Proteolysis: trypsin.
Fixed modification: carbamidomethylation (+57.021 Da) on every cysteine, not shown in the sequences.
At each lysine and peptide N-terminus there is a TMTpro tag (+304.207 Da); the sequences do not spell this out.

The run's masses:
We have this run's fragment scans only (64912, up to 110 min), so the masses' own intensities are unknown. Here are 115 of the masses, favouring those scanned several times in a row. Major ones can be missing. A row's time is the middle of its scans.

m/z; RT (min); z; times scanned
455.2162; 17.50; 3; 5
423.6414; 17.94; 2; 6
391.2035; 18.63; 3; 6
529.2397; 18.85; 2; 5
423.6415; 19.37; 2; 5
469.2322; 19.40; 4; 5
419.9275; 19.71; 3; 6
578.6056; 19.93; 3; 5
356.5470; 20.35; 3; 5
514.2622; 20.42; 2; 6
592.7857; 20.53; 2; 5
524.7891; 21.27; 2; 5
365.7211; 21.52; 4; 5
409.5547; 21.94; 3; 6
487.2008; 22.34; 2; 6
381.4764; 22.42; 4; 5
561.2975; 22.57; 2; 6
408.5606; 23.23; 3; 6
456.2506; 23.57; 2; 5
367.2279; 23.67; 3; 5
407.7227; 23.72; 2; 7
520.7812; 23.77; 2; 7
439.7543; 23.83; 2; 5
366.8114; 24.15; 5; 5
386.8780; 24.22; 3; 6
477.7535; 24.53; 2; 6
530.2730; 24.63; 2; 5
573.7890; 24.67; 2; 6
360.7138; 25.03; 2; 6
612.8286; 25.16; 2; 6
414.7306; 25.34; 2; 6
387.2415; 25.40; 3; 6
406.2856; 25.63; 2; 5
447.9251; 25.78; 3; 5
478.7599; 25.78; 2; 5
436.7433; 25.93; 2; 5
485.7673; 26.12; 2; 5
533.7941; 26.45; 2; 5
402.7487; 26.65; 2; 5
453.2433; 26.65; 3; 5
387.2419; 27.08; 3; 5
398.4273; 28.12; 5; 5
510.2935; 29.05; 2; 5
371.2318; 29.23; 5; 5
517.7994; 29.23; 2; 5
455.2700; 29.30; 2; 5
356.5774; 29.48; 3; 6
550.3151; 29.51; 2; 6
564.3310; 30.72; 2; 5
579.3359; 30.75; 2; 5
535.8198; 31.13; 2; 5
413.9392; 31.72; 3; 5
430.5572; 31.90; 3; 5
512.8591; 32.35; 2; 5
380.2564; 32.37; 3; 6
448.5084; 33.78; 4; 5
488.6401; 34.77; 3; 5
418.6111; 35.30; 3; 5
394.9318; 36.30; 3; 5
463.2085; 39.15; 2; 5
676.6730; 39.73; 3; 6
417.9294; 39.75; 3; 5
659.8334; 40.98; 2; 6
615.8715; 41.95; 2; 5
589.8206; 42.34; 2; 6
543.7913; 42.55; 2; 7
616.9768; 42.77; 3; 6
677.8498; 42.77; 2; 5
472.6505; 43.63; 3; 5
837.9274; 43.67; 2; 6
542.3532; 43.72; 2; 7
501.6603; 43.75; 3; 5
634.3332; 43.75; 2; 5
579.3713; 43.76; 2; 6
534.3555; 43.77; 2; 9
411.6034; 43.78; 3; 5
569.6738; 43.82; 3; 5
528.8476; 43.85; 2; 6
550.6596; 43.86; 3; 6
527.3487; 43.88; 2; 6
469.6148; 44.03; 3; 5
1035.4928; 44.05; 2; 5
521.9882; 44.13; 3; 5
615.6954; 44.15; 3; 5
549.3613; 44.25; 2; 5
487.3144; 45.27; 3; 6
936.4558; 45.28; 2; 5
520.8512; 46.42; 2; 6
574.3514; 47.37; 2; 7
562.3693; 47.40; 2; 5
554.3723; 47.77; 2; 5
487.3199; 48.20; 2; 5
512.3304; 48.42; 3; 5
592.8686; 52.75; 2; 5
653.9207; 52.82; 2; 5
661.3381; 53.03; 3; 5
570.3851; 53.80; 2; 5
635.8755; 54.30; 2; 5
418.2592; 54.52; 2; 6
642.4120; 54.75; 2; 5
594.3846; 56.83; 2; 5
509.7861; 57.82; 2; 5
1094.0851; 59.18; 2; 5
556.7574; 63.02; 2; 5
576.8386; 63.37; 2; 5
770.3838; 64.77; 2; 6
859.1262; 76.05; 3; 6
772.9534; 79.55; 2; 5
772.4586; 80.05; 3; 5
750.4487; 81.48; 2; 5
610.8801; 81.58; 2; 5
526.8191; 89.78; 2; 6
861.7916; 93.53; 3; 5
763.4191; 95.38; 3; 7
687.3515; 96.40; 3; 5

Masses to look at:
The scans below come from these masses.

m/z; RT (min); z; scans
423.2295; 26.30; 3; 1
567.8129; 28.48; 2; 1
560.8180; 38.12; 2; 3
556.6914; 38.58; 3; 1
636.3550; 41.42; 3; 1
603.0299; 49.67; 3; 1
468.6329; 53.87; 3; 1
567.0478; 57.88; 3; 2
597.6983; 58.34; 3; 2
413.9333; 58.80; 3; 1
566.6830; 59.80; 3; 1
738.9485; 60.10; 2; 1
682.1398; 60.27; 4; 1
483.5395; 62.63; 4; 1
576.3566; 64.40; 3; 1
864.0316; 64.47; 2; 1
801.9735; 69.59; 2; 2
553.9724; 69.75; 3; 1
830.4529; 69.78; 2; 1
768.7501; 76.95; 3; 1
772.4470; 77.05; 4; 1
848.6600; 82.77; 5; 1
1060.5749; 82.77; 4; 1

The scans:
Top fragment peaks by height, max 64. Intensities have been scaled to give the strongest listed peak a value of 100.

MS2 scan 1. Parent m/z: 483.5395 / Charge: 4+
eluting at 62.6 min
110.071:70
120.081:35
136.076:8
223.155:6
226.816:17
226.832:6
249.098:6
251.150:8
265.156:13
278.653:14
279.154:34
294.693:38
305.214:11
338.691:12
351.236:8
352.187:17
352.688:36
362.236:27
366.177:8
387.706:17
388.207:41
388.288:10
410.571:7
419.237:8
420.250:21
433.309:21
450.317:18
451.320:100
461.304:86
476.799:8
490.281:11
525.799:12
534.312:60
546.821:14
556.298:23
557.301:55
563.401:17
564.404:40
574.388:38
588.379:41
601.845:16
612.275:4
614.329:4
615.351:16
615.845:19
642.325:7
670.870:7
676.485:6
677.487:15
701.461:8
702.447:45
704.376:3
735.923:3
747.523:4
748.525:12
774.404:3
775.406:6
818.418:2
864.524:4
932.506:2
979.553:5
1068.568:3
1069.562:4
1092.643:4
Rank 1: GVIQHLDYLHK
Certainty: high
Annotation:
110.071:70 "imm(H)"
120.081:35 "none"
136.076:8 "imm(Y)"
223.155:6 "HL-CO internal"
226.816:17 "none"
226.832:6 "none"
249.098:6 "none"
251.150:8 "HL internal"
265.156:13 "none"
278.653:14 "none"
279.154:34 "none"
294.693:38 "y2++"
305.214:11 "tag ion"
338.691:12 "none"
351.236:8 "y3++"
352.187:17 "none"
352.688:36 "none"
362.236:27 "b1+"
366.177:8 "HLD internal"
387.706:17 "none"
388.207:41 "none"
388.288:10 "none"
410.571:7 "y7+++"
419.237:8 "none"
420.250:21 "none"
433.309:21 "a2+"
450.317:18 "none"
451.320:100 "y1+"
461.304:86 "b2+"
476.799:8 "b6++"
490.281:11 "y5++"
525.799:12 "b7-NH3++"
534.312:60 "b7++"
546.821:14 "y6++"
556.298:23 "none"
557.301:55 "none"
563.401:17 "none"
564.404:40 "none"
574.388:38 "b3+"
588.379:41 "y2+"
601.845:16 "none"
612.275:4 "none"
614.329:4 "none"
615.351:16 "y7++"
615.845:19 "b8++"
642.325:7 "none"
670.870:7 "y8-NH3++"
676.485:6 "none"
677.487:15 "none"
701.461:8 "y3+"
702.447:45 "b4+"
704.376:3 "none"
735.923:3 "y9++"
747.523:4 "none"
748.525:12 "none"
774.404:3 "none"
775.406:6 "none"
818.418:2 "none"
864.524:4 "y4+"
932.506:2 "none"
979.553:5 "y5+"
1068.568:3 "none"
1069.562:4 "none"
1092.643:4 "y6+"

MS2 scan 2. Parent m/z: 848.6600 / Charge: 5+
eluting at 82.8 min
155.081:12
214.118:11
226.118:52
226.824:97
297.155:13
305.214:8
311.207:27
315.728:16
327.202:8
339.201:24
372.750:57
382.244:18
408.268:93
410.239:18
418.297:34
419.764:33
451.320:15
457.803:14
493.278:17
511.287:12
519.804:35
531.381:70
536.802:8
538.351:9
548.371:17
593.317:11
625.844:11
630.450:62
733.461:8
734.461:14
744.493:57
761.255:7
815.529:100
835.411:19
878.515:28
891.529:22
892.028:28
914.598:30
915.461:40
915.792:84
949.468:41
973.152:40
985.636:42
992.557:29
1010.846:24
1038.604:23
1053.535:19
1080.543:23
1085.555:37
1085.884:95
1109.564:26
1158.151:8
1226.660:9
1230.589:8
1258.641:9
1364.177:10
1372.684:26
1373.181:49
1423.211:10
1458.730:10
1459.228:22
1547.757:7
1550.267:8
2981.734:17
Rank 1: ILVNAVAPGAIATPMNGMDDSDVKPDAEPSIPLRR
Certainty: fairly high
Annotation:
155.081:12 "none"
214.118:11 "none"
226.118:52 "APG internal"
226.824:97 "none"
297.155:13 "APGA internal"
305.214:8 "tag ion"
311.207:27 "none"
315.728:16 "none"
327.202:8 "LVN internal"
339.201:24 "AVAP internal"
372.750:57 "none"
382.244:18 "none"
408.268:93 "none"
410.239:18 "PGAIA internal"
418.297:34 "b1+"
419.764:33 "y7++"
451.320:15 "none"
457.803:14 "none"
493.278:17 "none"
511.287:12 "y9-NH3++"
519.804:35 "y9++"
531.381:70 "b2+"
536.802:8 "none"
538.351:9 "none"
548.371:17 "none"
593.317:11 "none"
625.844:11 "y11++"
630.450:62 "b3+"
733.461:8 "none"
734.461:14 "none"
744.493:57 "b4+"
761.255:7 "none"
815.529:100 "b5+"
835.411:19 "none"
878.515:28 "none"
891.529:22 "y13++"
892.028:28 "y13++ 13C"
914.598:30 "b6+"
915.461:40 "y22+++"
915.792:84 "y22+++ 13C"
949.468:41 "none"
973.152:40 "none"
985.636:42 "b7+"
992.557:29 "y15++"
1010.846:24 "none"
1038.604:23 "y9+"
1053.535:19 "none"
1080.543:23 "none"
1085.555:37 "y28+++"
1085.884:95 "y28+++ 13C"
1109.564:26 "none"
1158.151:8 "none"
1226.660:9 "none"
1230.589:8 "none"
1258.641:9 "y20++"
1364.177:10 "y22-NH3++"
1372.684:26 "y22++"
1373.181:49 "y22++ 13C"
1423.211:10 "y23++"
1458.730:10 "y24++"
1459.228:22 "y24++ 13C"
1547.757:7 "none"
1550.267:8 "none"
2981.734:17 "none"

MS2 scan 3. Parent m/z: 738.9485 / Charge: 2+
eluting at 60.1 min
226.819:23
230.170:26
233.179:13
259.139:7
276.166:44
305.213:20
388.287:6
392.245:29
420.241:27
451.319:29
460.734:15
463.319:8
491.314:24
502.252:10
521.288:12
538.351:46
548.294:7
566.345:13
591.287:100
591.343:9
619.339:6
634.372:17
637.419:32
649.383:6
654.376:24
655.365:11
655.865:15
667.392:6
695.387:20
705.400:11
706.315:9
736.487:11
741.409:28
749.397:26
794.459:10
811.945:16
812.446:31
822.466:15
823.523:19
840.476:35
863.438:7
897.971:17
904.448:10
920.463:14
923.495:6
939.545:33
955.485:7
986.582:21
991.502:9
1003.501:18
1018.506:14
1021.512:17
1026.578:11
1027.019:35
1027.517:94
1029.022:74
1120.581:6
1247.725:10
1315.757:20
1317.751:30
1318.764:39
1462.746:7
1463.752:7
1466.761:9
Rank 1: SVYSVVSK
Certainty: high
Annotation:
226.819:23 "none"
230.170:26 "none"
233.179:13 "none"
259.139:7 "none"
276.166:44 "none"
305.213:20 "tag ion"
388.287:6 "none"
392.245:29 "b1+"
420.241:27 "none"
451.319:29 "y1+"
460.734:15 "none"
463.319:8 "a2+"
491.314:24 "b2+"
502.252:10 "none"
521.288:12 "none"
538.351:46 "y2+"
548.294:7 "none"
566.345:13 "none"
591.287:100 "none"
591.343:9 "none"
619.339:6 "none"
634.372:17 "none"
637.419:32 "y3+"
649.383:6 "none"
654.376:24 "b3+"
655.365:11 "none"
655.865:15 "none"
667.392:6 "none"
695.387:20 "none"
705.400:11 "none"
706.315:9 "none"
736.487:11 "y4+"
741.409:28 "b4+"
749.397:26 "none"
794.459:10 "none"
811.945:16 "none"
812.446:31 "none"
822.466:15 "b5-H2O+"
823.523:19 "y5+"
840.476:35 "b5+"
863.438:7 "none"
897.971:17 "none"
904.448:10 "none"
920.463:14 "none"
923.495:6 "none"
939.545:33 "b6+"
955.485:7 "none"
986.582:21 "y6+"
991.502:9 "none"
1003.501:18 "none"
1018.506:14 "none"
1021.512:17 "none"
1026.578:11 "b7+"
1027.019:35 "none"
1027.517:94 "none"
1029.022:74 "none"
1120.581:6 "none"
1247.725:10 "none"
1315.757:20 "none"
1317.751:30 "none"
1318.764:39 "none"
1462.746:7 "none"
1463.752:7 "none"
1466.761:9 "none"
Another precursor seems to contribute: DQAEKEVVDWETR (3+, m/z 738.39): y2+ 276.166, y4+ 591.287, b3+ 619.339, y5+ 706.315, y7+ 904.448

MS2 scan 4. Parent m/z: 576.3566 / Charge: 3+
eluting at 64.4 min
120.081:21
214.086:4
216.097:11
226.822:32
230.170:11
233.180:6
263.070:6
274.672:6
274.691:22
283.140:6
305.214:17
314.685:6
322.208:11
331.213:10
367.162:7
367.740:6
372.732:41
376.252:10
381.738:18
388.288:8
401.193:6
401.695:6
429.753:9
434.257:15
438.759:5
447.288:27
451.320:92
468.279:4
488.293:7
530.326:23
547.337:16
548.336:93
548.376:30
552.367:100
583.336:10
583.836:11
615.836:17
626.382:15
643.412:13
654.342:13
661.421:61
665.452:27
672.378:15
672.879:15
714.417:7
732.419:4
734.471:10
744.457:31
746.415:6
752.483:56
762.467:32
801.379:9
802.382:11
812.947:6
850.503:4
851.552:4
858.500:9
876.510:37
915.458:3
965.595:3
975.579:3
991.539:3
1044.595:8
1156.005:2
Rank 1: AATITNVSLTK
Certainty: high
Annotation:
120.081:21 "none"
214.086:4 "none"
216.097:11 "TN internal"
226.822:32 "none"
230.170:11 "none"
233.180:6 "none"
263.070:6 "none"
274.672:6 "none"
274.691:22 "none"
283.140:6 "none"
305.214:17 "tag ion"
314.685:6 "none"
322.208:11 "none"
331.213:10 "none"
367.162:7 "none"
367.740:6 "y4-H2O++"
372.732:41 "none"
376.252:10 "b1+"
381.738:18 "none"
388.288:8 "none"
401.193:6 "none"
401.695:6 "none"
429.753:9 "none"
434.257:15 "none"
438.759:5 "none"
447.288:27 "b2+"
451.320:92 "y1+"
468.279:4 "none"
488.293:7 "none"
530.326:23 "b3-H2O+"
547.337:16 "none"
548.336:93 "b3+"
548.376:30 "none"
552.367:100 "y2+"
583.336:10 "none"
583.836:11 "none"
615.836:17 "none"
626.382:15 "none"
643.412:13 "b4-H2O+"
654.342:13 "none"
661.421:61 "b4+"
665.452:27 "y3+"
672.378:15 "none"
672.879:15 "none"
714.417:7 "none"
732.419:4 "none"
734.471:10 "y4-H2O+"
744.457:31 "b5-H2O+"
746.415:6 "none"
752.483:56 "y4+"
762.467:32 "b5+"
801.379:9 "none"
802.382:11 "none"
812.947:6 "none"
850.503:4 "none"
851.552:4 "y5+"
858.500:9 "b6-H2O+"
876.510:37 "b6+"
915.458:3 "none"
965.595:3 "y6+"
975.579:3 "b7+"
991.539:3 "none"
1044.595:8 "b8-H2O+"
1156.005:2 "none"

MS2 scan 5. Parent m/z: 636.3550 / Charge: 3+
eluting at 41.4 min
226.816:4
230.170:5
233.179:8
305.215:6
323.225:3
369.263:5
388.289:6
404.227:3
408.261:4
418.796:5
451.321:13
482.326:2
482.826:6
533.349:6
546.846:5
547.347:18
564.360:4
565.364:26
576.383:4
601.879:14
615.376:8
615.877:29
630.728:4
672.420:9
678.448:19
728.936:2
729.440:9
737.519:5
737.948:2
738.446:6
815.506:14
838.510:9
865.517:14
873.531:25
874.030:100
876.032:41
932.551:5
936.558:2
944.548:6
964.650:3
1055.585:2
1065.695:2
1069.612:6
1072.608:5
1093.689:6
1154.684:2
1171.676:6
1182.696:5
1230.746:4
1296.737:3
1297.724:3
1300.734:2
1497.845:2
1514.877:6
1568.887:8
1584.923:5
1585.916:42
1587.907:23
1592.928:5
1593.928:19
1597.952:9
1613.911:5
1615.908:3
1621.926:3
Rank 1: none found
Some peaks fit a peptide that may have been co-isolated: KVQEHLNK (3+, m/z 636.73): y1+ 451.321, y2+ 565.364, y3+ 678.448, y4+ 815.506, y5+ 944.548, b3+ 964.650, y6+ 1072.608, b4+ 1093.689, y7+ 1171.676, b5+ 1230.746

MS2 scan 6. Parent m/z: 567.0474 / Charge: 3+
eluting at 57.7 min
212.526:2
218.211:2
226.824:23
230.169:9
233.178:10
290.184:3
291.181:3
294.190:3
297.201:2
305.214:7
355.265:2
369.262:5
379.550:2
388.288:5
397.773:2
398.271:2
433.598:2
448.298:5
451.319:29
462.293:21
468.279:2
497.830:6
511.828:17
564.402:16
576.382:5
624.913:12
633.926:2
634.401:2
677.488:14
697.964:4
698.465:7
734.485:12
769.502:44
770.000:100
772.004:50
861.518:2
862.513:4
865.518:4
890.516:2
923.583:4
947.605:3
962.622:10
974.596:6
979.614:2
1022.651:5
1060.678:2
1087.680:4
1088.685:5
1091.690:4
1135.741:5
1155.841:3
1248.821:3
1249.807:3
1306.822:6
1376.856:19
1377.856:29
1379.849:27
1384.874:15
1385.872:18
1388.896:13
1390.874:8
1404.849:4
Rank 1: KGEVLIK
Certainty: high
Annotation:
212.526:2 "none"
218.211:2 "none"
226.824:23 "none"
230.169:9 "none"
233.178:10 "none"
290.184:3 "none"
291.181:3 "none"
294.190:3 "none"
297.201:2 "none"
305.214:7 "tag ion"
355.265:2 "none"
369.262:5 "b1++"
379.550:2 "none"
388.288:5 "none"
397.773:2 "b2++"
398.271:2 "none"
433.598:2 "none"
448.298:5 "none"
451.319:29 "y1+"
462.293:21 "b3++"
468.279:2 "none"
497.830:6 "none"
511.828:17 "b4++"
564.402:16 "y2+"
576.382:5 "none"
624.913:12 "b6++"
633.926:2 "none"
634.401:2 "none"
677.488:14 "y3+"
697.964:4 "none"
698.465:7 "none"
734.485:12 "none"
769.502:44 "none"
770.000:100 "none"
772.004:50 "none"
861.518:2 "none"
862.513:4 "none"
865.518:4 "none"
890.516:2 "none"
923.583:4 "b3+"
947.605:3 "none"
962.622:10 "y6+"
974.596:6 "none"
979.614:2 "none"
1022.651:5 "b4+"
1060.678:2 "none"
1087.680:4 "none"
1088.685:5 "none"
1091.690:4 "none"
1135.741:5 "b5+"
1155.841:3 "none"
1248.821:3 "b6+"
1249.807:3 "none"
1306.822:6 "none"
1376.856:19 "none"
1377.856:29 "none"
1379.849:27 "none"
1384.874:15 "none"
1385.872:18 "none"
1388.896:13 "none"
1390.874:8 "none"
1404.849:4 "none"

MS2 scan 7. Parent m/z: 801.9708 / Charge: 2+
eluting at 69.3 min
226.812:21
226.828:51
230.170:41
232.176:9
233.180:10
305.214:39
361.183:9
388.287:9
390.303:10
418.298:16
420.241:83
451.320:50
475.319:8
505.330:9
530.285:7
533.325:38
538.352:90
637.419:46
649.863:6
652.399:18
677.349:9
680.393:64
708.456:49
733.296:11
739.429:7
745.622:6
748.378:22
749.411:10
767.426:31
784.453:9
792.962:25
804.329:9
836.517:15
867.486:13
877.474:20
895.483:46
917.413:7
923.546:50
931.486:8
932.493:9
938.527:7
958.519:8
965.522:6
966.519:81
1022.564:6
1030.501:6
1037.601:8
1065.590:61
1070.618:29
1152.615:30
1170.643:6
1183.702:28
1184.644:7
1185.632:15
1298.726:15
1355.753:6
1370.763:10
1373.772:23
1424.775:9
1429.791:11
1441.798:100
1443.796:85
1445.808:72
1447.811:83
Rank 1: DLFSQAVSK
Certainty: high
Annotation:
226.812:21 "none"
226.828:51 "none"
230.170:41 "none"
232.176:9 "none"
233.180:10 "none"
305.214:39 "tag ion"
361.183:9 "none"
388.287:9 "none"
390.303:10 "none"
418.298:16 "none"
420.241:83 "b1+"
451.320:50 "y1+"
475.319:8 "none"
505.330:9 "a2+"
530.285:7 "none"
533.325:38 "b2+"
538.352:90 "y2+"
637.419:46 "y3+"
649.863:6 "none"
652.399:18 "a3+"
677.349:9 "none"
680.393:64 "b3+"
708.456:49 "y4+"
733.296:11 "none"
739.429:7 "a4+"
745.622:6 "none"
748.378:22 "none"
749.411:10 "b4-H2O+"
767.426:31 "b4+"
784.453:9 "none"
792.962:25 "parent-H2O++"
804.329:9 "none"
836.517:15 "y5+"
867.486:13 "a5+"
877.474:20 "b5-H2O+"
895.483:46 "b5+"
917.413:7 "none"
923.546:50 "y6+"
931.486:8 "none"
932.493:9 "none"
938.527:7 "a6+"
958.519:8 "none"
965.522:6 "none"
966.519:81 "b6+"
1022.564:6 "none"
1030.501:6 "none"
1037.601:8 "a7+"
1065.590:61 "b7+"
1070.618:29 "y7+"
1152.615:30 "b8+"
1170.643:6 "none"
1183.702:28 "y8+"
1184.644:7 "none"
1185.632:15 "none"
1298.726:15 "none"
1355.753:6 "none"
1370.763:10 "none"
1373.772:23 "none"
1424.775:9 "none"
1429.791:11 "none"
1441.798:100 "none"
1443.796:85 "none"
1445.808:72 "none"
1447.811:83 "none"

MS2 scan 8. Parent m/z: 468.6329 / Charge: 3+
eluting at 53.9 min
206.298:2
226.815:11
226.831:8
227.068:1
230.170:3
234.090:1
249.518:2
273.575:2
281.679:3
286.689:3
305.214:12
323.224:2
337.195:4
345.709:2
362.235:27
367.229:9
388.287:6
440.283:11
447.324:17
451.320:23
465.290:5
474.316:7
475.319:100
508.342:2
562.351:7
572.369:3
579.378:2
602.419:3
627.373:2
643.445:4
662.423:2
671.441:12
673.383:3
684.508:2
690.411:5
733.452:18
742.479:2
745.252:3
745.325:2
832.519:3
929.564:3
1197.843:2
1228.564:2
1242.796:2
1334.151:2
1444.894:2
Rank 1: GIPVAT[Dehydrated]QK
Certainty: fairly high
Annotation:
206.298:2 "none"
226.815:11 "none"
226.831:8 "none"
227.068:1 "none"
230.170:3 "none"
234.090:1 "none"
249.518:2 "none"
273.575:2 "none"
281.679:3 "y2-NH3++"
286.689:3 "none"
305.214:12 "tag ion"
323.224:2 "none"
337.195:4 "none"
345.709:2 "none"
362.235:27 "b1+"
367.229:9 "y4++"
388.287:6 "none"
440.283:11 "none"
447.324:17 "a2+"
451.320:23 "y1+"
465.290:5 "y6++"
474.316:7 "none"
475.319:100 "b2+"
508.342:2 "none"
562.351:7 "y2-NH3+"
572.369:3 "b3+"
579.378:2 "y2+"
602.419:3 "none"
627.373:2 "none"
643.445:4 "a4+"
662.423:2 "none"
671.441:12 "b4+"
673.383:3 "none"
684.508:2 "none"
690.411:5 "none"
733.452:18 "y4+"
742.479:2 "b5+"
745.252:3 "none"
745.325:2 "none"
832.519:3 "y5+"
929.564:3 "y6+"
1197.843:2 "none"
1228.564:2 "none"
1242.796:2 "none"
1334.151:2 "none"
1444.894:2 "none"

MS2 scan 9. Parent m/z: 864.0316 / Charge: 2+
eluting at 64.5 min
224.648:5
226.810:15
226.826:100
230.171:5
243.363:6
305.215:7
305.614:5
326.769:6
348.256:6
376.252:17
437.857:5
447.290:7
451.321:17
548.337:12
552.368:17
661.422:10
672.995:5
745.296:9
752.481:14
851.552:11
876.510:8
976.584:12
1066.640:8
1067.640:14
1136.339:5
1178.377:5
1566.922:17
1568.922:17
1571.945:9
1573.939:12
Same neutral mass as scan 4, at another charge and at about the same time. The peaks in common include that scan's b2+, b3+, b4+, b6+, y1+, y2+, y4+ and y5+.
Rank 1: AATITNVSLTK
Certainty: high
Annotation:
224.648:5 "none"
226.810:15 "none"
226.826:100 "none"
230.171:5 "none"
243.363:6 "none"
305.215:7 "tag ion"
305.614:5 "none"
326.769:6 "none"
348.256:6 "a1+"
376.252:17 "b1+"
437.857:5 "none"
447.290:7 "b2+"
451.321:17 "y1+"
548.337:12 "b3+"
552.368:17 "y2+"
661.422:10 "b4+"
672.995:5 "none"
745.296:9 "none"
752.481:14 "y4+"
851.552:11 "y5+"
876.510:8 "b6+"
976.584:12 "none"
1066.640:8 "y7+"
1067.640:14 "none"
1136.339:5 "none"
1178.377:5 "none"
1566.922:17 "none"
1568.922:17 "none"
1571.945:9 "none"
1573.939:12 "none"

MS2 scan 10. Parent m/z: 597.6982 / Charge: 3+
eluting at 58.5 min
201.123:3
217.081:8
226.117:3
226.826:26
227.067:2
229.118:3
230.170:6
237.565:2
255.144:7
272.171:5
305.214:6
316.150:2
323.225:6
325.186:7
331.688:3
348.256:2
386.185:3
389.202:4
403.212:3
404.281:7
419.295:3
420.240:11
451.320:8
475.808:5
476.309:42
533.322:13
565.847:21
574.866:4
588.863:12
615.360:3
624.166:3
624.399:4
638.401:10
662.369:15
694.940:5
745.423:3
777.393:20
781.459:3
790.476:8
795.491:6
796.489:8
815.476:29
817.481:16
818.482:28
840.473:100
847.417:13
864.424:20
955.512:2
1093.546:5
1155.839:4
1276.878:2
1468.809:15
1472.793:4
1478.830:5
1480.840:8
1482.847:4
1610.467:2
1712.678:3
Rank 1: VKDPQVIMPR
Certainty: high
Annotation:
201.123:3 "none"
217.081:8 "none"
226.117:3 "none"
226.826:26 "none"
227.067:2 "none"
229.118:3 "none"
230.170:6 "none"
237.565:2 "none"
255.144:7 "y2-NH3+"
272.171:5 "y2+"
305.214:6 "tag ion"
316.150:2 "none"
323.225:6 "none"
325.186:7 "PQV internal"
331.688:3 "none"
348.256:2 "none"
386.185:3 "y3-NH3+"
389.202:4 "none"
403.212:3 "y3+"
404.281:7 "b1+"
419.295:3 "none"
420.240:11 "none"
451.320:8 "none"
475.808:5 "none"
476.309:42 "b3++"
533.322:13 "none"
565.847:21 "none"
574.866:4 "none"
588.863:12 "b5++"
615.360:3 "y5+"
624.166:3 "none"
624.399:4 "none"
638.401:10 "b6++"
662.369:15 "none"
694.940:5 "b7++"
745.423:3 "none"
777.393:20 "none"
781.459:3 "none"
790.476:8 "none"
795.491:6 "none"
796.489:8 "none"
815.476:29 "none"
817.481:16 "none"
818.482:28 "none"
840.473:100 "y7+"
847.417:13 "none"
864.424:20 "none"
955.512:2 "none"
1093.546:5 "none"
1155.839:4 "none"
1276.878:2 "none"
1468.809:15 "none"
1472.793:4 "none"
1478.830:5 "none"
1480.840:8 "none"
1482.847:4 "none"
1610.467:2 "none"
1712.678:3 "none"

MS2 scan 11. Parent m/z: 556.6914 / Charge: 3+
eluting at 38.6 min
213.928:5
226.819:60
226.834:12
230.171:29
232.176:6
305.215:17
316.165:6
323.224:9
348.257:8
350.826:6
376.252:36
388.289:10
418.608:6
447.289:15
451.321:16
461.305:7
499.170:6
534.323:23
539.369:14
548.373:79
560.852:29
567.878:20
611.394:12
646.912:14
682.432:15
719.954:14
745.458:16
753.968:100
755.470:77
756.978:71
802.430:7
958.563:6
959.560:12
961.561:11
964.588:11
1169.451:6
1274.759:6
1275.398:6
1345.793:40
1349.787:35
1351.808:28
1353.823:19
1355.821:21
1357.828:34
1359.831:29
Rank 1: AASGPKPK
Certainty: high
Annotation:
213.928:5 "none"
226.819:60 "none"
226.834:12 "none"
230.171:29 "none"
232.176:6 "none"
305.215:17 "tag ion"
316.165:6 "none"
323.224:9 "none"
348.257:8 "a1+"
350.826:6 "none"
376.252:36 "b1+"
388.289:10 "none"
418.608:6 "none"
447.289:15 "b2+"
451.321:16 "y1+"
461.305:7 "none"
499.170:6 "none"
534.323:23 "b3+"
539.369:14 "y4++"
548.373:79 "y2+"
560.852:29 "b6++"
567.878:20 "y5++"
611.394:12 "y6++"
646.912:14 "y7++"
682.432:15 "none"
719.954:14 "none"
745.458:16 "none"
753.968:100 "none"
755.470:77 "none"
756.978:71 "none"
802.430:7 "none"
958.563:6 "none"
959.560:12 "none"
961.561:11 "none"
964.588:11 "none"
1169.451:6 "none"
1274.759:6 "none"
1275.398:6 "none"
1345.793:40 "none"
1349.787:35 "none"
1351.808:28 "none"
1353.823:19 "none"
1355.821:21 "none"
1357.828:34 "none"
1359.831:29 "none"

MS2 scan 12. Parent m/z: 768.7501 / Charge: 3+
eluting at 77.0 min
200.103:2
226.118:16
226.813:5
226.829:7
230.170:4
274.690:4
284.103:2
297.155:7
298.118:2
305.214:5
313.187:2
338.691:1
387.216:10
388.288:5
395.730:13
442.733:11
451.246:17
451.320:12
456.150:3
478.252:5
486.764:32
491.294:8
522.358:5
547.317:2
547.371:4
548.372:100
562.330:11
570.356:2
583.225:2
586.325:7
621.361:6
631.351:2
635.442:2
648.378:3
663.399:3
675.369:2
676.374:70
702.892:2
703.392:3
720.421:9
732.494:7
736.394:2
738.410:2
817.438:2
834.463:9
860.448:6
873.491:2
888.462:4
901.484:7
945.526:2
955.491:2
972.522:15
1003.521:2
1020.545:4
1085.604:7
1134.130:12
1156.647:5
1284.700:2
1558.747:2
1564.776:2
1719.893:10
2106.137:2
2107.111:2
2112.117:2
Rank 1: WANPQALAQWNGDPK
Certainty: high
Annotation:
200.103:2 "QA internal"
226.118:16 "PQ internal"
226.813:5 "none"
226.829:7 "none"
230.170:4 "none"
274.690:4 "y2++"
284.103:2 "none"
297.155:7 "PQA internal"
298.118:2 "none"
305.214:5 "tag ion"
313.187:2 "QAL internal"
338.691:1 "none"
387.216:10 "none"
388.288:5 "none"
395.730:13 "none"
442.733:11 "none"
451.246:17 "none"
451.320:12 "y1+"
456.150:3 "none"
478.252:5 "none"
486.764:32 "none"
491.294:8 "b1+"
522.358:5 "none"
547.317:2 "none"
547.371:4 "none"
548.372:100 "y2+"
562.330:11 "b2+"
570.356:2 "none"
583.225:2 "none"
586.325:7 "none"
621.361:6 "none"
631.351:2 "none"
635.442:2 "none"
648.378:3 "a3+"
663.399:3 "y3+"
675.369:2 "none"
676.374:70 "b3+"
702.892:2 "none"
703.392:3 "y4-NH3+"
720.421:9 "y4+"
732.494:7 "none"
736.394:2 "none"
738.410:2 "none"
817.438:2 "y5-NH3+"
834.463:9 "y5+"
860.448:6 "none"
873.491:2 "a5+"
888.462:4 "none"
901.484:7 "b5+"
945.526:2 "none"
955.491:2 "b6-NH3+"
972.522:15 "b6+"
1003.521:2 "y6-NH3+"
1020.545:4 "y6+"
1085.604:7 "b7+"
1134.130:12 "none"
1156.647:5 "b8+"
1284.700:2 "b9+"
1558.747:2 "none"
1564.776:2 "none"
1719.893:10 "none"
2106.137:2 "none"
2107.111:2 "none"
2112.117:2 "none"

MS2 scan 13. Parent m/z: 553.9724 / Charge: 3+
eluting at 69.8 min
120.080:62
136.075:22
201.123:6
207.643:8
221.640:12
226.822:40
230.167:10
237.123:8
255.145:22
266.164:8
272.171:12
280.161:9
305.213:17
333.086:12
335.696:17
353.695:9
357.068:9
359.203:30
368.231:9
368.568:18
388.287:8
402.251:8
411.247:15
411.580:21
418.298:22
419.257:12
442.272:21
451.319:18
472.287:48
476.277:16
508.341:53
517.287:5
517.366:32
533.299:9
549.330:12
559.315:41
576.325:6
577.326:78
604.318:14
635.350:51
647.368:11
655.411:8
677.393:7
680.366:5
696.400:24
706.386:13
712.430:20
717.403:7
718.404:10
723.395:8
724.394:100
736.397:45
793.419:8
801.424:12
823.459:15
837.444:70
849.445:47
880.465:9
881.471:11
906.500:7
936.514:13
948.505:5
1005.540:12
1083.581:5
Rank 1: NGTFVTTYLSPR
Certainty: high
Annotation:
120.080:62 "imm(F)"
136.075:22 "imm(Y)"
201.123:6 "VT internal"
207.643:8 "none"
221.640:12 "none"
226.822:40 "none"
230.167:10 "none"
237.123:8 "none"
255.145:22 "y2-NH3+"
266.164:8 "none"
272.171:12 "y2+"
280.161:9 "none"
305.213:17 "tag ion"
333.086:12 "none"
335.696:17 "none"
353.695:9 "none"
357.068:9 "none"
359.203:30 "y3+"
368.231:9 "none"
368.568:18 "none"
388.287:8 "none"
402.251:8 "none"
411.247:15 "none"
411.580:21 "none"
418.298:22 "none"
419.257:12 "b1+"
442.272:21 "none"
451.319:18 "none"
472.287:48 "y4+"
476.277:16 "b2+"
508.341:53 "none"
517.287:5 "none"
517.366:32 "none"
533.299:9 "none"
549.330:12 "a3+"
559.315:41 "b3-H2O+"
576.325:6 "none"
577.326:78 "b3+"
604.318:14 "none"
635.350:51 "y5+"
647.368:11 "none"
655.411:8 "none"
677.393:7 "none"
680.366:5 "none"
696.400:24 "a4+"
706.386:13 "b4-H2O+"
712.430:20 "none"
717.403:7 "none"
718.404:10 "none"
723.395:8 "none"
724.394:100 "b4+"
736.397:45 "y6+"
793.419:8 "none"
801.424:12 "none"
823.459:15 "b5+"
837.444:70 "y7+"
849.445:47 "none"
880.465:9 "none"
881.471:11 "none"
906.500:7 "b6-H2O+"
936.514:13 "y8+"
948.505:5 "none"
1005.540:12 "none"
1083.581:5 "y9+"
Another precursor seems to contribute: HLDKEVYLSGWVR (4+, m/z 553.32): y4+ 517.287, y5+ 604.318, y6+ 717.403, y7+ 880.465

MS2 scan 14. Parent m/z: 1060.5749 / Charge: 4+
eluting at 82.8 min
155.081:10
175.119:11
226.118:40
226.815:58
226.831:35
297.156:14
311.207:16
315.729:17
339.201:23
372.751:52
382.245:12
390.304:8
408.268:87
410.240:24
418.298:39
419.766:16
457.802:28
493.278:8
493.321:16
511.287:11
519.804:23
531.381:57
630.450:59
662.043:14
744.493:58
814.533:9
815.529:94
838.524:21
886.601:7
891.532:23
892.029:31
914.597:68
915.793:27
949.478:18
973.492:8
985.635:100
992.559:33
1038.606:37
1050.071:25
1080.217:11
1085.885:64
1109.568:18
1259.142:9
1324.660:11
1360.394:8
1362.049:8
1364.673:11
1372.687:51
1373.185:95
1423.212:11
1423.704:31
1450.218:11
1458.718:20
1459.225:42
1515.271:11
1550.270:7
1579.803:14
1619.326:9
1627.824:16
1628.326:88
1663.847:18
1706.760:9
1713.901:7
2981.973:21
The same neutral mass as scan 2, at another charge and at about the same time. Recurring here: that scan's y7++, y9+, y9++, y13++, y15++, y22++, y23++ and y24++.
Rank 1: ILVNAVAPGAIATPMNGMDDSDVKPDAEPSIPLRR
Certainty: high
Annotation:
155.081:10 "PG internal"
175.119:11 "y1+"
226.118:40 "APG internal"
226.815:58 "none"
226.831:35 "none"
297.156:14 "APGA internal"
311.207:16 "none"
315.729:17 "none"
339.201:23 "AVAP internal"
372.751:52 "none"
382.245:12 "none"
390.304:8 "a1+"
408.268:87 "none"
410.240:24 "PGAIA internal"
418.298:39 "b1+"
419.766:16 "y7++"
457.802:28 "none"
493.278:8 "none"
493.321:16 "none"
511.287:11 "y9-NH3++"
519.804:23 "y9++"
531.381:57 "b2+"
630.450:59 "b3+"
662.043:14 "y15+++"
744.493:58 "b4+"
814.533:9 "none"
815.529:94 "b5+"
838.524:21 "y7+"
886.601:7 "a6+"
891.532:23 "y13++"
892.029:31 "y13++ 13C"
914.597:68 "b6+"
915.793:27 "none"
949.478:18 "none"
973.492:8 "none"
985.635:100 "b7+"
992.559:33 "y15++"
1038.606:37 "y9+"
1050.071:25 "y16++"
1080.217:11 "none"
1085.885:64 "none"
1109.568:18 "none"
1259.142:9 "none"
1324.660:11 "none"
1360.394:8 "none"
1362.049:8 "none"
1364.673:11 "none"
1372.687:51 "y22++"
1373.185:95 "y22++ 13C"
1423.212:11 "y23++"
1423.704:31 "y23++ 13C"
1450.218:11 "y24-NH3++"
1458.718:20 "y24++"
1459.225:42 "y24++ 13C"
1515.271:11 "y25++"
1550.270:7 "none"
1579.803:14 "none"
1619.326:9 "y28-NH3++"
1627.824:16 "y28++"
1628.326:88 "none"
1663.847:18 "none"
1706.760:9 "none"
1713.901:7 "none"
2981.973:21 "none"

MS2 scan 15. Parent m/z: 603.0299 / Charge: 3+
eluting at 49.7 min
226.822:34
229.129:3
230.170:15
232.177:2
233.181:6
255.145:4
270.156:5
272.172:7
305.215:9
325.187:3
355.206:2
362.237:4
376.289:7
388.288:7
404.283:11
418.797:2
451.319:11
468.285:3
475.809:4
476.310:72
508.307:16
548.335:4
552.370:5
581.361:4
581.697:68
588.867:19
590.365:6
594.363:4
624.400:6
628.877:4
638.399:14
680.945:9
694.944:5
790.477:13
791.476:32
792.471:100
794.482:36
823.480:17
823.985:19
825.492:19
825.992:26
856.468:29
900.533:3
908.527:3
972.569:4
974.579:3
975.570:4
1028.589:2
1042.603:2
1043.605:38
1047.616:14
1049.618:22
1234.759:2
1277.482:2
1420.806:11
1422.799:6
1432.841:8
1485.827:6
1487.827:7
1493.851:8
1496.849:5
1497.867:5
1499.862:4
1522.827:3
Against scan 10, the neutral mass is about 16.00 Da heavier. Recurring here: scan 10's b1+, b3++, b5++, b6++, b7++ and y2+. Shifted by that mass: that scan's y7+ to 856.468.
Rank 1: VKDPQVIM[Oxidation]PR
Certainty: high
Annotation:
226.822:34 "none"
229.129:3 "none"
230.170:15 "none"
232.177:2 "none"
233.181:6 "none"
255.145:4 "y2-NH3+"
270.156:5 "none"
272.172:7 "y2+"
305.215:9 "tag ion"
325.187:3 "PQV internal"
355.206:2 "y3-CH4SO+"
362.237:4 "none"
376.289:7 "a1+"
388.288:7 "none"
404.283:11 "b1+"
418.797:2 "b2++"
451.319:11 "none"
468.285:3 "none"
475.809:4 "none"
476.310:72 "b3++"
508.307:16 "none"
548.335:4 "none"
552.370:5 "none"
581.361:4 "none"
581.697:68 "parent-CH4SO+++"
588.867:19 "b5++"
590.365:6 "none"
594.363:4 "none"
624.400:6 "none"
628.877:4 "none"
638.399:14 "b6++"
680.945:9 "none"
694.944:5 "b7++"
790.477:13 "none"
791.476:32 "none"
792.471:100 "y7-CH4SO+"
794.482:36 "none"
823.480:17 "none"
823.985:19 "none"
825.492:19 "none"
825.992:26 "none"
856.468:29 "y7+"
900.533:3 "none"
908.527:3 "none"
972.569:4 "none"
974.579:3 "none"
975.570:4 "none"
1028.589:2 "none"
1042.603:2 "none"
1043.605:38 "none"
1047.616:14 "none"
1049.618:22 "none"
1234.759:2 "none"
1277.482:2 "none"
1420.806:11 "none"
1422.799:6 "none"
1432.841:8 "none"
1485.827:6 "none"
1487.827:7 "none"
1493.851:8 "none"
1496.849:5 "none"
1497.867:5 "none"
1499.862:4 "none"
1522.827:3 "none"

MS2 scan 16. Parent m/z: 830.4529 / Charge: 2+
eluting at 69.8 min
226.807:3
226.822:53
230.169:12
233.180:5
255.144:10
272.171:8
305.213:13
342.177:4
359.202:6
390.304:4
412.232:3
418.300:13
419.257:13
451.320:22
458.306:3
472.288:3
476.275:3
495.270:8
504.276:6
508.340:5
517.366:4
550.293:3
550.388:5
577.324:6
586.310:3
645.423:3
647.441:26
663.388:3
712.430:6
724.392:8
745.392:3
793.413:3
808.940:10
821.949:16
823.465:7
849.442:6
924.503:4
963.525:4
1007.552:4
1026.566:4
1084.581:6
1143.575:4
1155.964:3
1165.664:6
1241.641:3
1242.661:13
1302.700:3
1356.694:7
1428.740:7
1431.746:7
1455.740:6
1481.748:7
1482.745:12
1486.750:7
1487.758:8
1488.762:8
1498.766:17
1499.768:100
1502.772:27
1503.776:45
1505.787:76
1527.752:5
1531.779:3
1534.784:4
Same neutral mass as scan 13, in a different charge state and at about the same time. Recurring here: scan 13's b1+, b2+, b3+, b4+, b5+, y2+, y3+ and y4+.
Rank 1: NGTFVTTYLSPR
Certainty: fairly high
Annotation:
226.807:3 "none"
226.822:53 "none"
230.169:12 "none"
233.180:5 "none"
255.144:10 "y2-NH3+"
272.171:8 "y2+"
305.213:13 "tag ion"
342.177:4 "y3-NH3+"
359.202:6 "y3+"
390.304:4 "none"
412.232:3 "none"
418.300:13 "none"
419.257:13 "b1+"
451.320:22 "none"
458.306:3 "none"
472.288:3 "y4+"
476.275:3 "b2+"
495.270:8 "none"
504.276:6 "none"
508.340:5 "none"
517.366:4 "none"
550.293:3 "none"
550.388:5 "none"
577.324:6 "b3+"
586.310:3 "none"
645.423:3 "none"
647.441:26 "none"
663.388:3 "none"
712.430:6 "none"
724.392:8 "b4+"
745.392:3 "none"
793.413:3 "none"
808.940:10 "none"
821.949:16 "parent-NH3++"
823.465:7 "b5+"
849.442:6 "none"
924.503:4 "b6+"
963.525:4 "none"
1007.552:4 "b7-H2O+"
1026.566:4 "none"
1084.581:6 "none"
1143.575:4 "none"
1155.964:3 "none"
1165.664:6 "none"
1241.641:3 "y11+"
1242.661:13 "none"
1302.700:3 "none"
1356.694:7 "none"
1428.740:7 "none"
1431.746:7 "none"
1455.740:6 "none"
1481.748:7 "none"
1482.745:12 "none"
1486.750:7 "none"
1487.758:8 "none"
1488.762:8 "none"
1498.766:17 "none"
1499.768:100 "none"
1502.772:27 "none"
1503.776:45 "none"
1505.787:76 "none"
1527.752:5 "none"
1531.779:3 "none"
1534.784:4 "none"

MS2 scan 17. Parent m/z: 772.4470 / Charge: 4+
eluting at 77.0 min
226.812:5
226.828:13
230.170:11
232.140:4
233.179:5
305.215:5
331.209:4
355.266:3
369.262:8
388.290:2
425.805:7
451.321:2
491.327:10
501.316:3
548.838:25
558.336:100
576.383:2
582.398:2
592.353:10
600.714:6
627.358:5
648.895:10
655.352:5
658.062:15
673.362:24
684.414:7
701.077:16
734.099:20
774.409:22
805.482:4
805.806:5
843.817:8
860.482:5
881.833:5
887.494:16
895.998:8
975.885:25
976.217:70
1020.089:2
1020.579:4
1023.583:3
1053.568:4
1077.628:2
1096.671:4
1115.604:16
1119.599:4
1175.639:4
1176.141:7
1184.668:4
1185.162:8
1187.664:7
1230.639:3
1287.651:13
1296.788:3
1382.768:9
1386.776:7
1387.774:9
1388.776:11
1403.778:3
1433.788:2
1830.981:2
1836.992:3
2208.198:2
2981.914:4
Rank 1: KLMDSIAKGDEVLTN[Deamidated]GGLVGR
Certainty: high
Annotation:
226.812:5 "none"
226.828:13 "none"
230.170:11 "none"
232.140:4 "y2+"
233.179:5 "none"
305.215:5 "tag ion"
331.209:4 "y3+"
355.266:3 "none"
369.262:8 "b1++"
388.290:2 "none"
425.805:7 "b2++"
451.321:2 "none"
491.327:10 "b3++"
501.316:3 "y5+"
548.838:25 "b4++"
558.336:100 "y6+"
576.383:2 "none"
582.398:2 "none"
592.353:10 "b5++"
600.714:6 "b8+++"
627.358:5 "none"
648.895:10 "b6++"
655.352:5 "none"
658.062:15 "b10+++"
673.362:24 "y7+"
684.414:7 "b7++"
701.077:16 "b11+++"
734.099:20 "b12+++"
774.409:22 "y8+"
805.482:4 "b14+++"
805.806:5 "none"
843.817:8 "b15+++"
860.482:5 "y14++"
881.833:5 "b17+++"
887.494:16 "y9+"
895.998:8 "y15++"
975.885:25 "none"
976.217:70 "none"
1020.089:2 "none"
1020.579:4 "none"
1023.583:3 "none"
1053.568:4 "y18++"
1077.628:2 "none"
1096.671:4 "b4+"
1115.604:16 "y11+"
1119.599:4 "none"
1175.639:4 "y20++"
1176.141:7 "y20++ 13C"
1184.668:4 "none"
1185.162:8 "none"
1187.664:7 "none"
1230.639:3 "y12+"
1287.651:13 "y13+"
1296.788:3 "b6+"
1382.768:9 "none"
1386.776:7 "none"
1387.774:9 "none"
1388.776:11 "none"
1403.778:3 "none"
1433.788:2 "none"
1830.981:2 "none"
1836.992:3 "none"
2208.198:2 "none"
2981.914:4 "none"

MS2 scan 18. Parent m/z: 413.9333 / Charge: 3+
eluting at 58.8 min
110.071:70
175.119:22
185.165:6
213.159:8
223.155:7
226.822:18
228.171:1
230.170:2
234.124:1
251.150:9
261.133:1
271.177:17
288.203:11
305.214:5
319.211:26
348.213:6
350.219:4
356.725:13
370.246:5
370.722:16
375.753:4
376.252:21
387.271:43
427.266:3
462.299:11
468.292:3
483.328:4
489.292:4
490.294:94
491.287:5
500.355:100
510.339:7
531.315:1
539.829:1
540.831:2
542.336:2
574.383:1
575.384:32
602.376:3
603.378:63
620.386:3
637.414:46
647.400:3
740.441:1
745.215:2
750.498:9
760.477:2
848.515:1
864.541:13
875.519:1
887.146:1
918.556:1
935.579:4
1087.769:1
Rank 1: ANLHLVLR
Certainty: high
Annotation:
110.071:70 "imm(H)"
175.119:22 "y1+"
185.165:6 "LV-CO internal"
213.159:8 "LV internal"
223.155:7 "LH-CO internal"
226.822:18 "none"
228.171:1 "none"
230.170:2 "none"
234.124:1 "none"
251.150:9 "LH internal"
261.133:1 "none"
271.177:17 "y2-NH3+"
288.203:11 "y2+"
305.214:5 "tag ion"
319.211:26 "y5++"
348.213:6 "none"
350.219:4 "HLV internal"
356.725:13 "none"
370.246:5 "y3-NH3+"
370.722:16 "b4++"
375.753:4 "y6++"
376.252:21 "b1+"
387.271:43 "y3+"
427.266:3 "b5++"
462.299:11 "a2+"
468.292:3 "none"
483.328:4 "y4-NH3+"
489.292:4 "none"
490.294:94 "b2+"
491.287:5 "none"
500.355:100 "y4+"
510.339:7 "none"
531.315:1 "none"
539.829:1 "none"
540.831:2 "none"
542.336:2 "none"
574.383:1 "none"
575.384:32 "a3+"
602.376:3 "none"
603.378:63 "b3+"
620.386:3 "y5-NH3+"
637.414:46 "y5+"
647.400:3 "none"
740.441:1 "b4+"
745.215:2 "none"
750.498:9 "y6+"
760.477:2 "none"
848.515:1 "none"
864.541:13 "y7+"
875.519:1 "none"
887.146:1 "none"
918.556:1 "none"
935.579:4 "none"
1087.769:1 "none"

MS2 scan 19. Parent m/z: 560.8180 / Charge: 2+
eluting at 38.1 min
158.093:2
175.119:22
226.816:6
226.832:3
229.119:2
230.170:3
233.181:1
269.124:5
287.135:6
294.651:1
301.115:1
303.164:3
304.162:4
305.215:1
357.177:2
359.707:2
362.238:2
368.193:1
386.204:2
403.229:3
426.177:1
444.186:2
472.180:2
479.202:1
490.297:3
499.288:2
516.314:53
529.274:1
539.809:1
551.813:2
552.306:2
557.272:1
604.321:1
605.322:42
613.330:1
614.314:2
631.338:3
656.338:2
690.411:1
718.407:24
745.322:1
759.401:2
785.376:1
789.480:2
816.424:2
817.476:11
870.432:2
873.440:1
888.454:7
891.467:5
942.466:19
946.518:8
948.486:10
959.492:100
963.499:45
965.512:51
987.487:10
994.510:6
Rank 1: GQDLVER
Certainty: high
Annotation:
158.093:2 "y1-NH3+"
175.119:22 "y1+"
226.816:6 "none"
226.832:3 "none"
229.119:2 "none"
230.170:3 "none"
233.181:1 "none"
269.124:5 "none"
287.135:6 "y2-NH3+"
294.651:1 "none"
301.115:1 "none"
303.164:3 "none"
304.162:4 "y2+"
305.215:1 "tag ion"
357.177:2 "QDL internal"
359.707:2 "none"
362.238:2 "b1+"
368.193:1 "none"
386.204:2 "y3-NH3+"
403.229:3 "y3+"
426.177:1 "none"
444.186:2 "none"
472.180:2 "none"
479.202:1 "none"
490.297:3 "b2+"
499.288:2 "y4-NH3+"
516.314:53 "y4+"
529.274:1 "none"
539.809:1 "none"
551.813:2 "parent-H2O++"
552.306:2 "parent-NH3++"
557.272:1 "none"
604.321:1 "none"
605.322:42 "b3+"
613.330:1 "y5-H2O+"
614.314:2 "y5-NH3+"
631.338:3 "y5+"
656.338:2 "none"
690.411:1 "a4+"
718.407:24 "b4+"
745.322:1 "none"
759.401:2 "y6+"
785.376:1 "none"
789.480:2 "a5+"
816.424:2 "none"
817.476:11 "b5+"
870.432:2 "none"
873.440:1 "none"
888.454:7 "none"
891.467:5 "none"
942.466:19 "none"
946.518:8 "b6+"
948.486:10 "none"
959.492:100 "none"
963.499:45 "none"
965.512:51 "none"
987.487:10 "none"
994.510:6 "none"

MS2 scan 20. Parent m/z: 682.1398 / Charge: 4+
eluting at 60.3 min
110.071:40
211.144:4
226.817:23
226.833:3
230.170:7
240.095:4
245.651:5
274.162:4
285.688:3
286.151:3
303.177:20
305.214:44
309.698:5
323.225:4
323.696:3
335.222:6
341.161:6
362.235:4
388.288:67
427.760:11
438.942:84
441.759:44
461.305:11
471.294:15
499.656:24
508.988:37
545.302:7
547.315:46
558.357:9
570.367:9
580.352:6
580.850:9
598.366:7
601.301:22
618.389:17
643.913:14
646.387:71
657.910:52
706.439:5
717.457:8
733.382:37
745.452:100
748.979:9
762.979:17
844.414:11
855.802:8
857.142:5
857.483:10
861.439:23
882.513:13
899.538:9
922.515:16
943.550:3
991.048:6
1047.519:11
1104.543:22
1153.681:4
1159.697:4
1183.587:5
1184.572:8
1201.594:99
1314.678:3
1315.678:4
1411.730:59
Rank 1: GQGVVHKPIPGWQSTLEQR
Certainty: high
Annotation:
110.071:40 "imm(H)"
211.144:4 "PI internal"
226.817:23 "none"
226.833:3 "none"
230.170:7 "none"
240.095:4 "none"
245.651:5 "none"
274.162:4 "none"
285.688:3 "none"
286.151:3 "y2-NH3+"
303.177:20 "y2+"
305.214:44 "tag ion"
309.698:5 "none"
323.225:4 "none"
323.696:3 "none"
335.222:6 "none"
341.161:6 "PGW internal"
362.235:4 "b1+"
388.288:67 "none"
427.760:11 "none"
438.942:84 "b7+++"
441.759:44 "b6++"
461.305:11 "none"
471.294:15 "b8+++"
499.656:24 "none"
508.988:37 "b9+++"
545.302:7 "y4+"
547.315:46 "b3+"
558.357:9 "none"
570.367:9 "HK internal"
580.352:6 "none"
580.850:9 "none"
598.366:7 "none"
601.301:22 "y10++"
618.389:17 "a4+"
643.913:14 "none"
646.387:71 "b4+"
657.910:52 "b7++"
706.439:5 "b8++"
717.457:8 "a5+"
733.382:37 "y6+"
745.452:100 "b5+"
748.979:9 "none"
762.979:17 "b9++"
844.414:11 "y7-NH3+"
855.802:8 "none"
857.142:5 "none"
857.483:10 "none"
861.439:23 "y7+"
882.513:13 "b6+"
899.538:9 "none"
922.515:16 "y13++"
943.550:3 "none"
991.048:6 "y14++"
1047.519:11 "y8+"
1104.543:22 "y9+"
1153.681:4 "none"
1159.697:4 "none"
1183.587:5 "y10-H2O+"
1184.572:8 "y10-NH3+"
1201.594:99 "y10+"
1314.678:3 "y11+"
1315.678:4 "y11+ 13C"
1411.730:59 "y12+"

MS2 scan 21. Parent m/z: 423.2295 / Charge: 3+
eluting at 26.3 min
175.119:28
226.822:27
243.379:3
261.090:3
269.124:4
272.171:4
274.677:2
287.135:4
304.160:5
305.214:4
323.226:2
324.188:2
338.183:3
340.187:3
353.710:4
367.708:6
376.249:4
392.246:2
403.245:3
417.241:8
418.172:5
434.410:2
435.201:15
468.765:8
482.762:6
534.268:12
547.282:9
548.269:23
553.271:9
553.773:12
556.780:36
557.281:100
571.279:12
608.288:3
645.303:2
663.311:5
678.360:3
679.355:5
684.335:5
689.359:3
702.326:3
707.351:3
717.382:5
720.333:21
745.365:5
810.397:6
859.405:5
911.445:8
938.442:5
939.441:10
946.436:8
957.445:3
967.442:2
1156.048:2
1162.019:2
Rank 1: SRGQ[Deamidated]VMER
Certainty: high
Annotation:
175.119:28 "y1+"
226.822:27 "none"
243.379:3 "none"
261.090:3 "none"
269.124:4 "none"
272.171:4 "none"
274.677:2 "b2++"
287.135:4 "y2-NH3+"
304.160:5 "y2+"
305.214:4 "tag ion"
323.226:2 "none"
324.188:2 "none"
338.183:3 "none"
340.187:3 "none"
353.710:4 "none"
367.708:6 "b4++"
376.249:4 "none"
392.246:2 "b1+"
403.245:3 "none"
417.241:8 "b5++"
418.172:5 "y3-NH3+"
434.410:2 "none"
435.201:15 "y3+"
468.765:8 "none"
482.762:6 "b6++"
534.268:12 "y4+"
547.282:9 "b7++"
548.269:23 "none"
553.271:9 "none"
553.773:12 "none"
556.780:36 "none"
557.281:100 "none"
571.279:12 "none"
608.288:3 "none"
645.303:2 "y5-H2O+"
663.311:5 "y5+"
678.360:3 "none"
679.355:5 "none"
684.335:5 "none"
689.359:3 "none"
702.326:3 "y6-H2O+"
707.351:3 "none"
717.382:5 "b4-NH3+"
720.333:21 "y6+"
745.365:5 "none"
810.397:6 "none"
859.405:5 "y7-NH3+"
911.445:8 "none"
938.442:5 "none"
939.441:10 "none"
946.436:8 "none"
957.445:3 "none"
967.442:2 "none"
1156.048:2 "none"
1162.019:2 "none"

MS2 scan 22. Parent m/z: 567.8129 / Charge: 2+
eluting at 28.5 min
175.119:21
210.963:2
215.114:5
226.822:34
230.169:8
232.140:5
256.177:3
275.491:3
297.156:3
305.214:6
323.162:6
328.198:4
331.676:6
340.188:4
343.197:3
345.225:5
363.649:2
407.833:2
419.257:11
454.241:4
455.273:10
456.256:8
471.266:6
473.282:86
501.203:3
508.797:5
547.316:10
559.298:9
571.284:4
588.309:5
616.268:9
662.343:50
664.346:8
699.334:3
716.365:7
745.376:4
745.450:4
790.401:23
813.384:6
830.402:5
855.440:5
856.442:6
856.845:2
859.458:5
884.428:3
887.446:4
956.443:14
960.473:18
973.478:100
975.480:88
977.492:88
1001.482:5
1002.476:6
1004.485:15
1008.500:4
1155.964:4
Rank 1: NQDQLGR
Certainty: high
Annotation:
175.119:21 "y1+"
210.963:2 "none"
215.114:5 "y2-NH3+"
226.822:34 "none"
230.169:8 "none"
232.140:5 "y2+"
256.177:3 "none"
275.491:3 "none"
297.156:3 "none"
305.214:6 "tag ion"
323.162:6 "none"
328.198:4 "y3-NH3+"
331.676:6 "none"
340.188:4 "none"
343.197:3 "none"
345.225:5 "y3+"
363.649:2 "none"
407.833:2 "none"
419.257:11 "b1+"
454.241:4 "none"
455.273:10 "y4-H2O+"
456.256:8 "y4-NH3+"
471.266:6 "none"
473.282:86 "y4+"
501.203:3 "none"
508.797:5 "none"
547.316:10 "b2+"
559.298:9 "parent-NH3++"
571.284:4 "y5-NH3+"
588.309:5 "y5+"
616.268:9 "none"
662.343:50 "b3+"
664.346:8 "none"
699.334:3 "none"
716.365:7 "y6+"
745.376:4 "none"
745.450:4 "none"
790.401:23 "b4+"
813.384:6 "none"
830.402:5 "none"
855.440:5 "none"
856.442:6 "none"
856.845:2 "none"
859.458:5 "none"
884.428:3 "none"
887.446:4 "none"
956.443:14 "none"
960.473:18 "none"
973.478:100 "none"
975.480:88 "none"
977.492:88 "none"
1001.482:5 "none"
1002.476:6 "none"
1004.485:15 "none"
1008.500:4 "none"
1155.964:4 "none"

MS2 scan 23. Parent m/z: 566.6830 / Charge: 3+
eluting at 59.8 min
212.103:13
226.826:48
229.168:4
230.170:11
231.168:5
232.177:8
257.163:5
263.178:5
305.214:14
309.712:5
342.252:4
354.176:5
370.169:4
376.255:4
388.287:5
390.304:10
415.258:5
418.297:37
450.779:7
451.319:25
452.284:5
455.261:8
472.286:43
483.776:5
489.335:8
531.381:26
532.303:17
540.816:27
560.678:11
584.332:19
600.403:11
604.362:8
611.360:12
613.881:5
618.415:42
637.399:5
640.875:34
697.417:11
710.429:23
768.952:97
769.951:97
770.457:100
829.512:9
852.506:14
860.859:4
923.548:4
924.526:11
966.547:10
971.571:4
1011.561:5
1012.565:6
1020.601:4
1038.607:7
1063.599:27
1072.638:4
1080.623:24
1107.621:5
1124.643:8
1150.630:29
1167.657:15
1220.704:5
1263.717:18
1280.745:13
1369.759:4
Rank 1: IISPNAAVRPLSR
Certainty: high
Annotation:
212.103:13 "PN internal"
226.826:48 "none"
229.168:4 "none"
230.170:11 "none"
231.168:5 "none"
232.177:8 "none"
257.163:5 "none"
263.178:5 "none"
305.214:14 "tag ion"
309.712:5 "none"
342.252:4 "none"
354.176:5 "PNAA internal"
370.169:4 "SPNA internal"
376.255:4 "none"
388.287:5 "none"
390.304:10 "a1+"
415.258:5 "none"
418.297:37 "b1+"
450.779:7 "none"
451.319:25 "none"
452.284:5 "none"
455.261:8 "y4-NH3+"
472.286:43 "y4+"
483.776:5 "y9-NH3++"
489.335:8 "none"
531.381:26 "b2+"
532.303:17 "y10-NH3++"
540.816:27 "y10++"
560.678:11 "parent-H2O+++"
584.332:19 "y11++"
600.403:11 "b3-H2O+"
604.362:8 "none"
611.360:12 "y5-NH3+"
613.881:5 "b9++"
618.415:42 "b3+"
637.399:5 "none"
640.875:34 "y12++"
697.417:11 "none"
710.429:23 "y6-NH3+"
768.952:97 "none"
769.951:97 "none"
770.457:100 "none"
829.512:9 "b5+"
852.506:14 "y8-NH3+"
860.859:4 "none"
923.548:4 "none"
924.526:11 "none"
966.547:10 "y9-NH3+"
971.571:4 "none"
1011.561:5 "none"
1012.565:6 "none"
1020.601:4 "none"
1038.607:7 "none"
1063.599:27 "y10-NH3+"
1072.638:4 "none"
1080.623:24 "y10+"
1107.621:5 "none"
1124.643:8 "none"
1150.630:29 "y11-NH3+"
1167.657:15 "y11+"
1220.704:5 "none"
1263.717:18 "y12-NH3+"
1280.745:13 "y12+"
1369.759:4 "none"

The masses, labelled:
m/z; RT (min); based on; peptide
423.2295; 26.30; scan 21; SRGQ[Deamidated]VMER
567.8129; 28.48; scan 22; NQDQLGR
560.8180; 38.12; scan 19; GQDLVER
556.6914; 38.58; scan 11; AASGPKPK
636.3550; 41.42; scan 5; not assigned
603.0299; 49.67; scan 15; VKDPQVIM[Oxidation]PR
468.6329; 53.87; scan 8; GIPVAT[Dehydrated]QK
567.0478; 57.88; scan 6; KGEVLIK
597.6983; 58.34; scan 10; VKDPQVIMPR
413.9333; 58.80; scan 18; ANLHLVLR
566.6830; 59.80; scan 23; IISPNAAVRPLSR
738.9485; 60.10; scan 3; SVYSVVSK
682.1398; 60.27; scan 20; GQGVVHKPIPGWQSTLEQR
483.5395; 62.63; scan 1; GVIQHLDYLHK
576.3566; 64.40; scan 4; AATITNVSLTK
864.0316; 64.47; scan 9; AATITNVSLTK
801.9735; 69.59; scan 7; DLFSQAVSK
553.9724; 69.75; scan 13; NGTFVTTYLSPR
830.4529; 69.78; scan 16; NGTFVTTYLSPR
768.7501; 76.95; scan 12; WANPQALAQWNGDPK
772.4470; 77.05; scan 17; KLMDSIAKGDEVLTN[Deamidated]GGLVGR
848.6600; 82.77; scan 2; ILVNAVAPGAIATPMNGMDDSDVKPDAEPSIPLRR
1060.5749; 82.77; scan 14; ILVNAVAPGAIATPMNGMDDSDVKPDAEPSIPLRR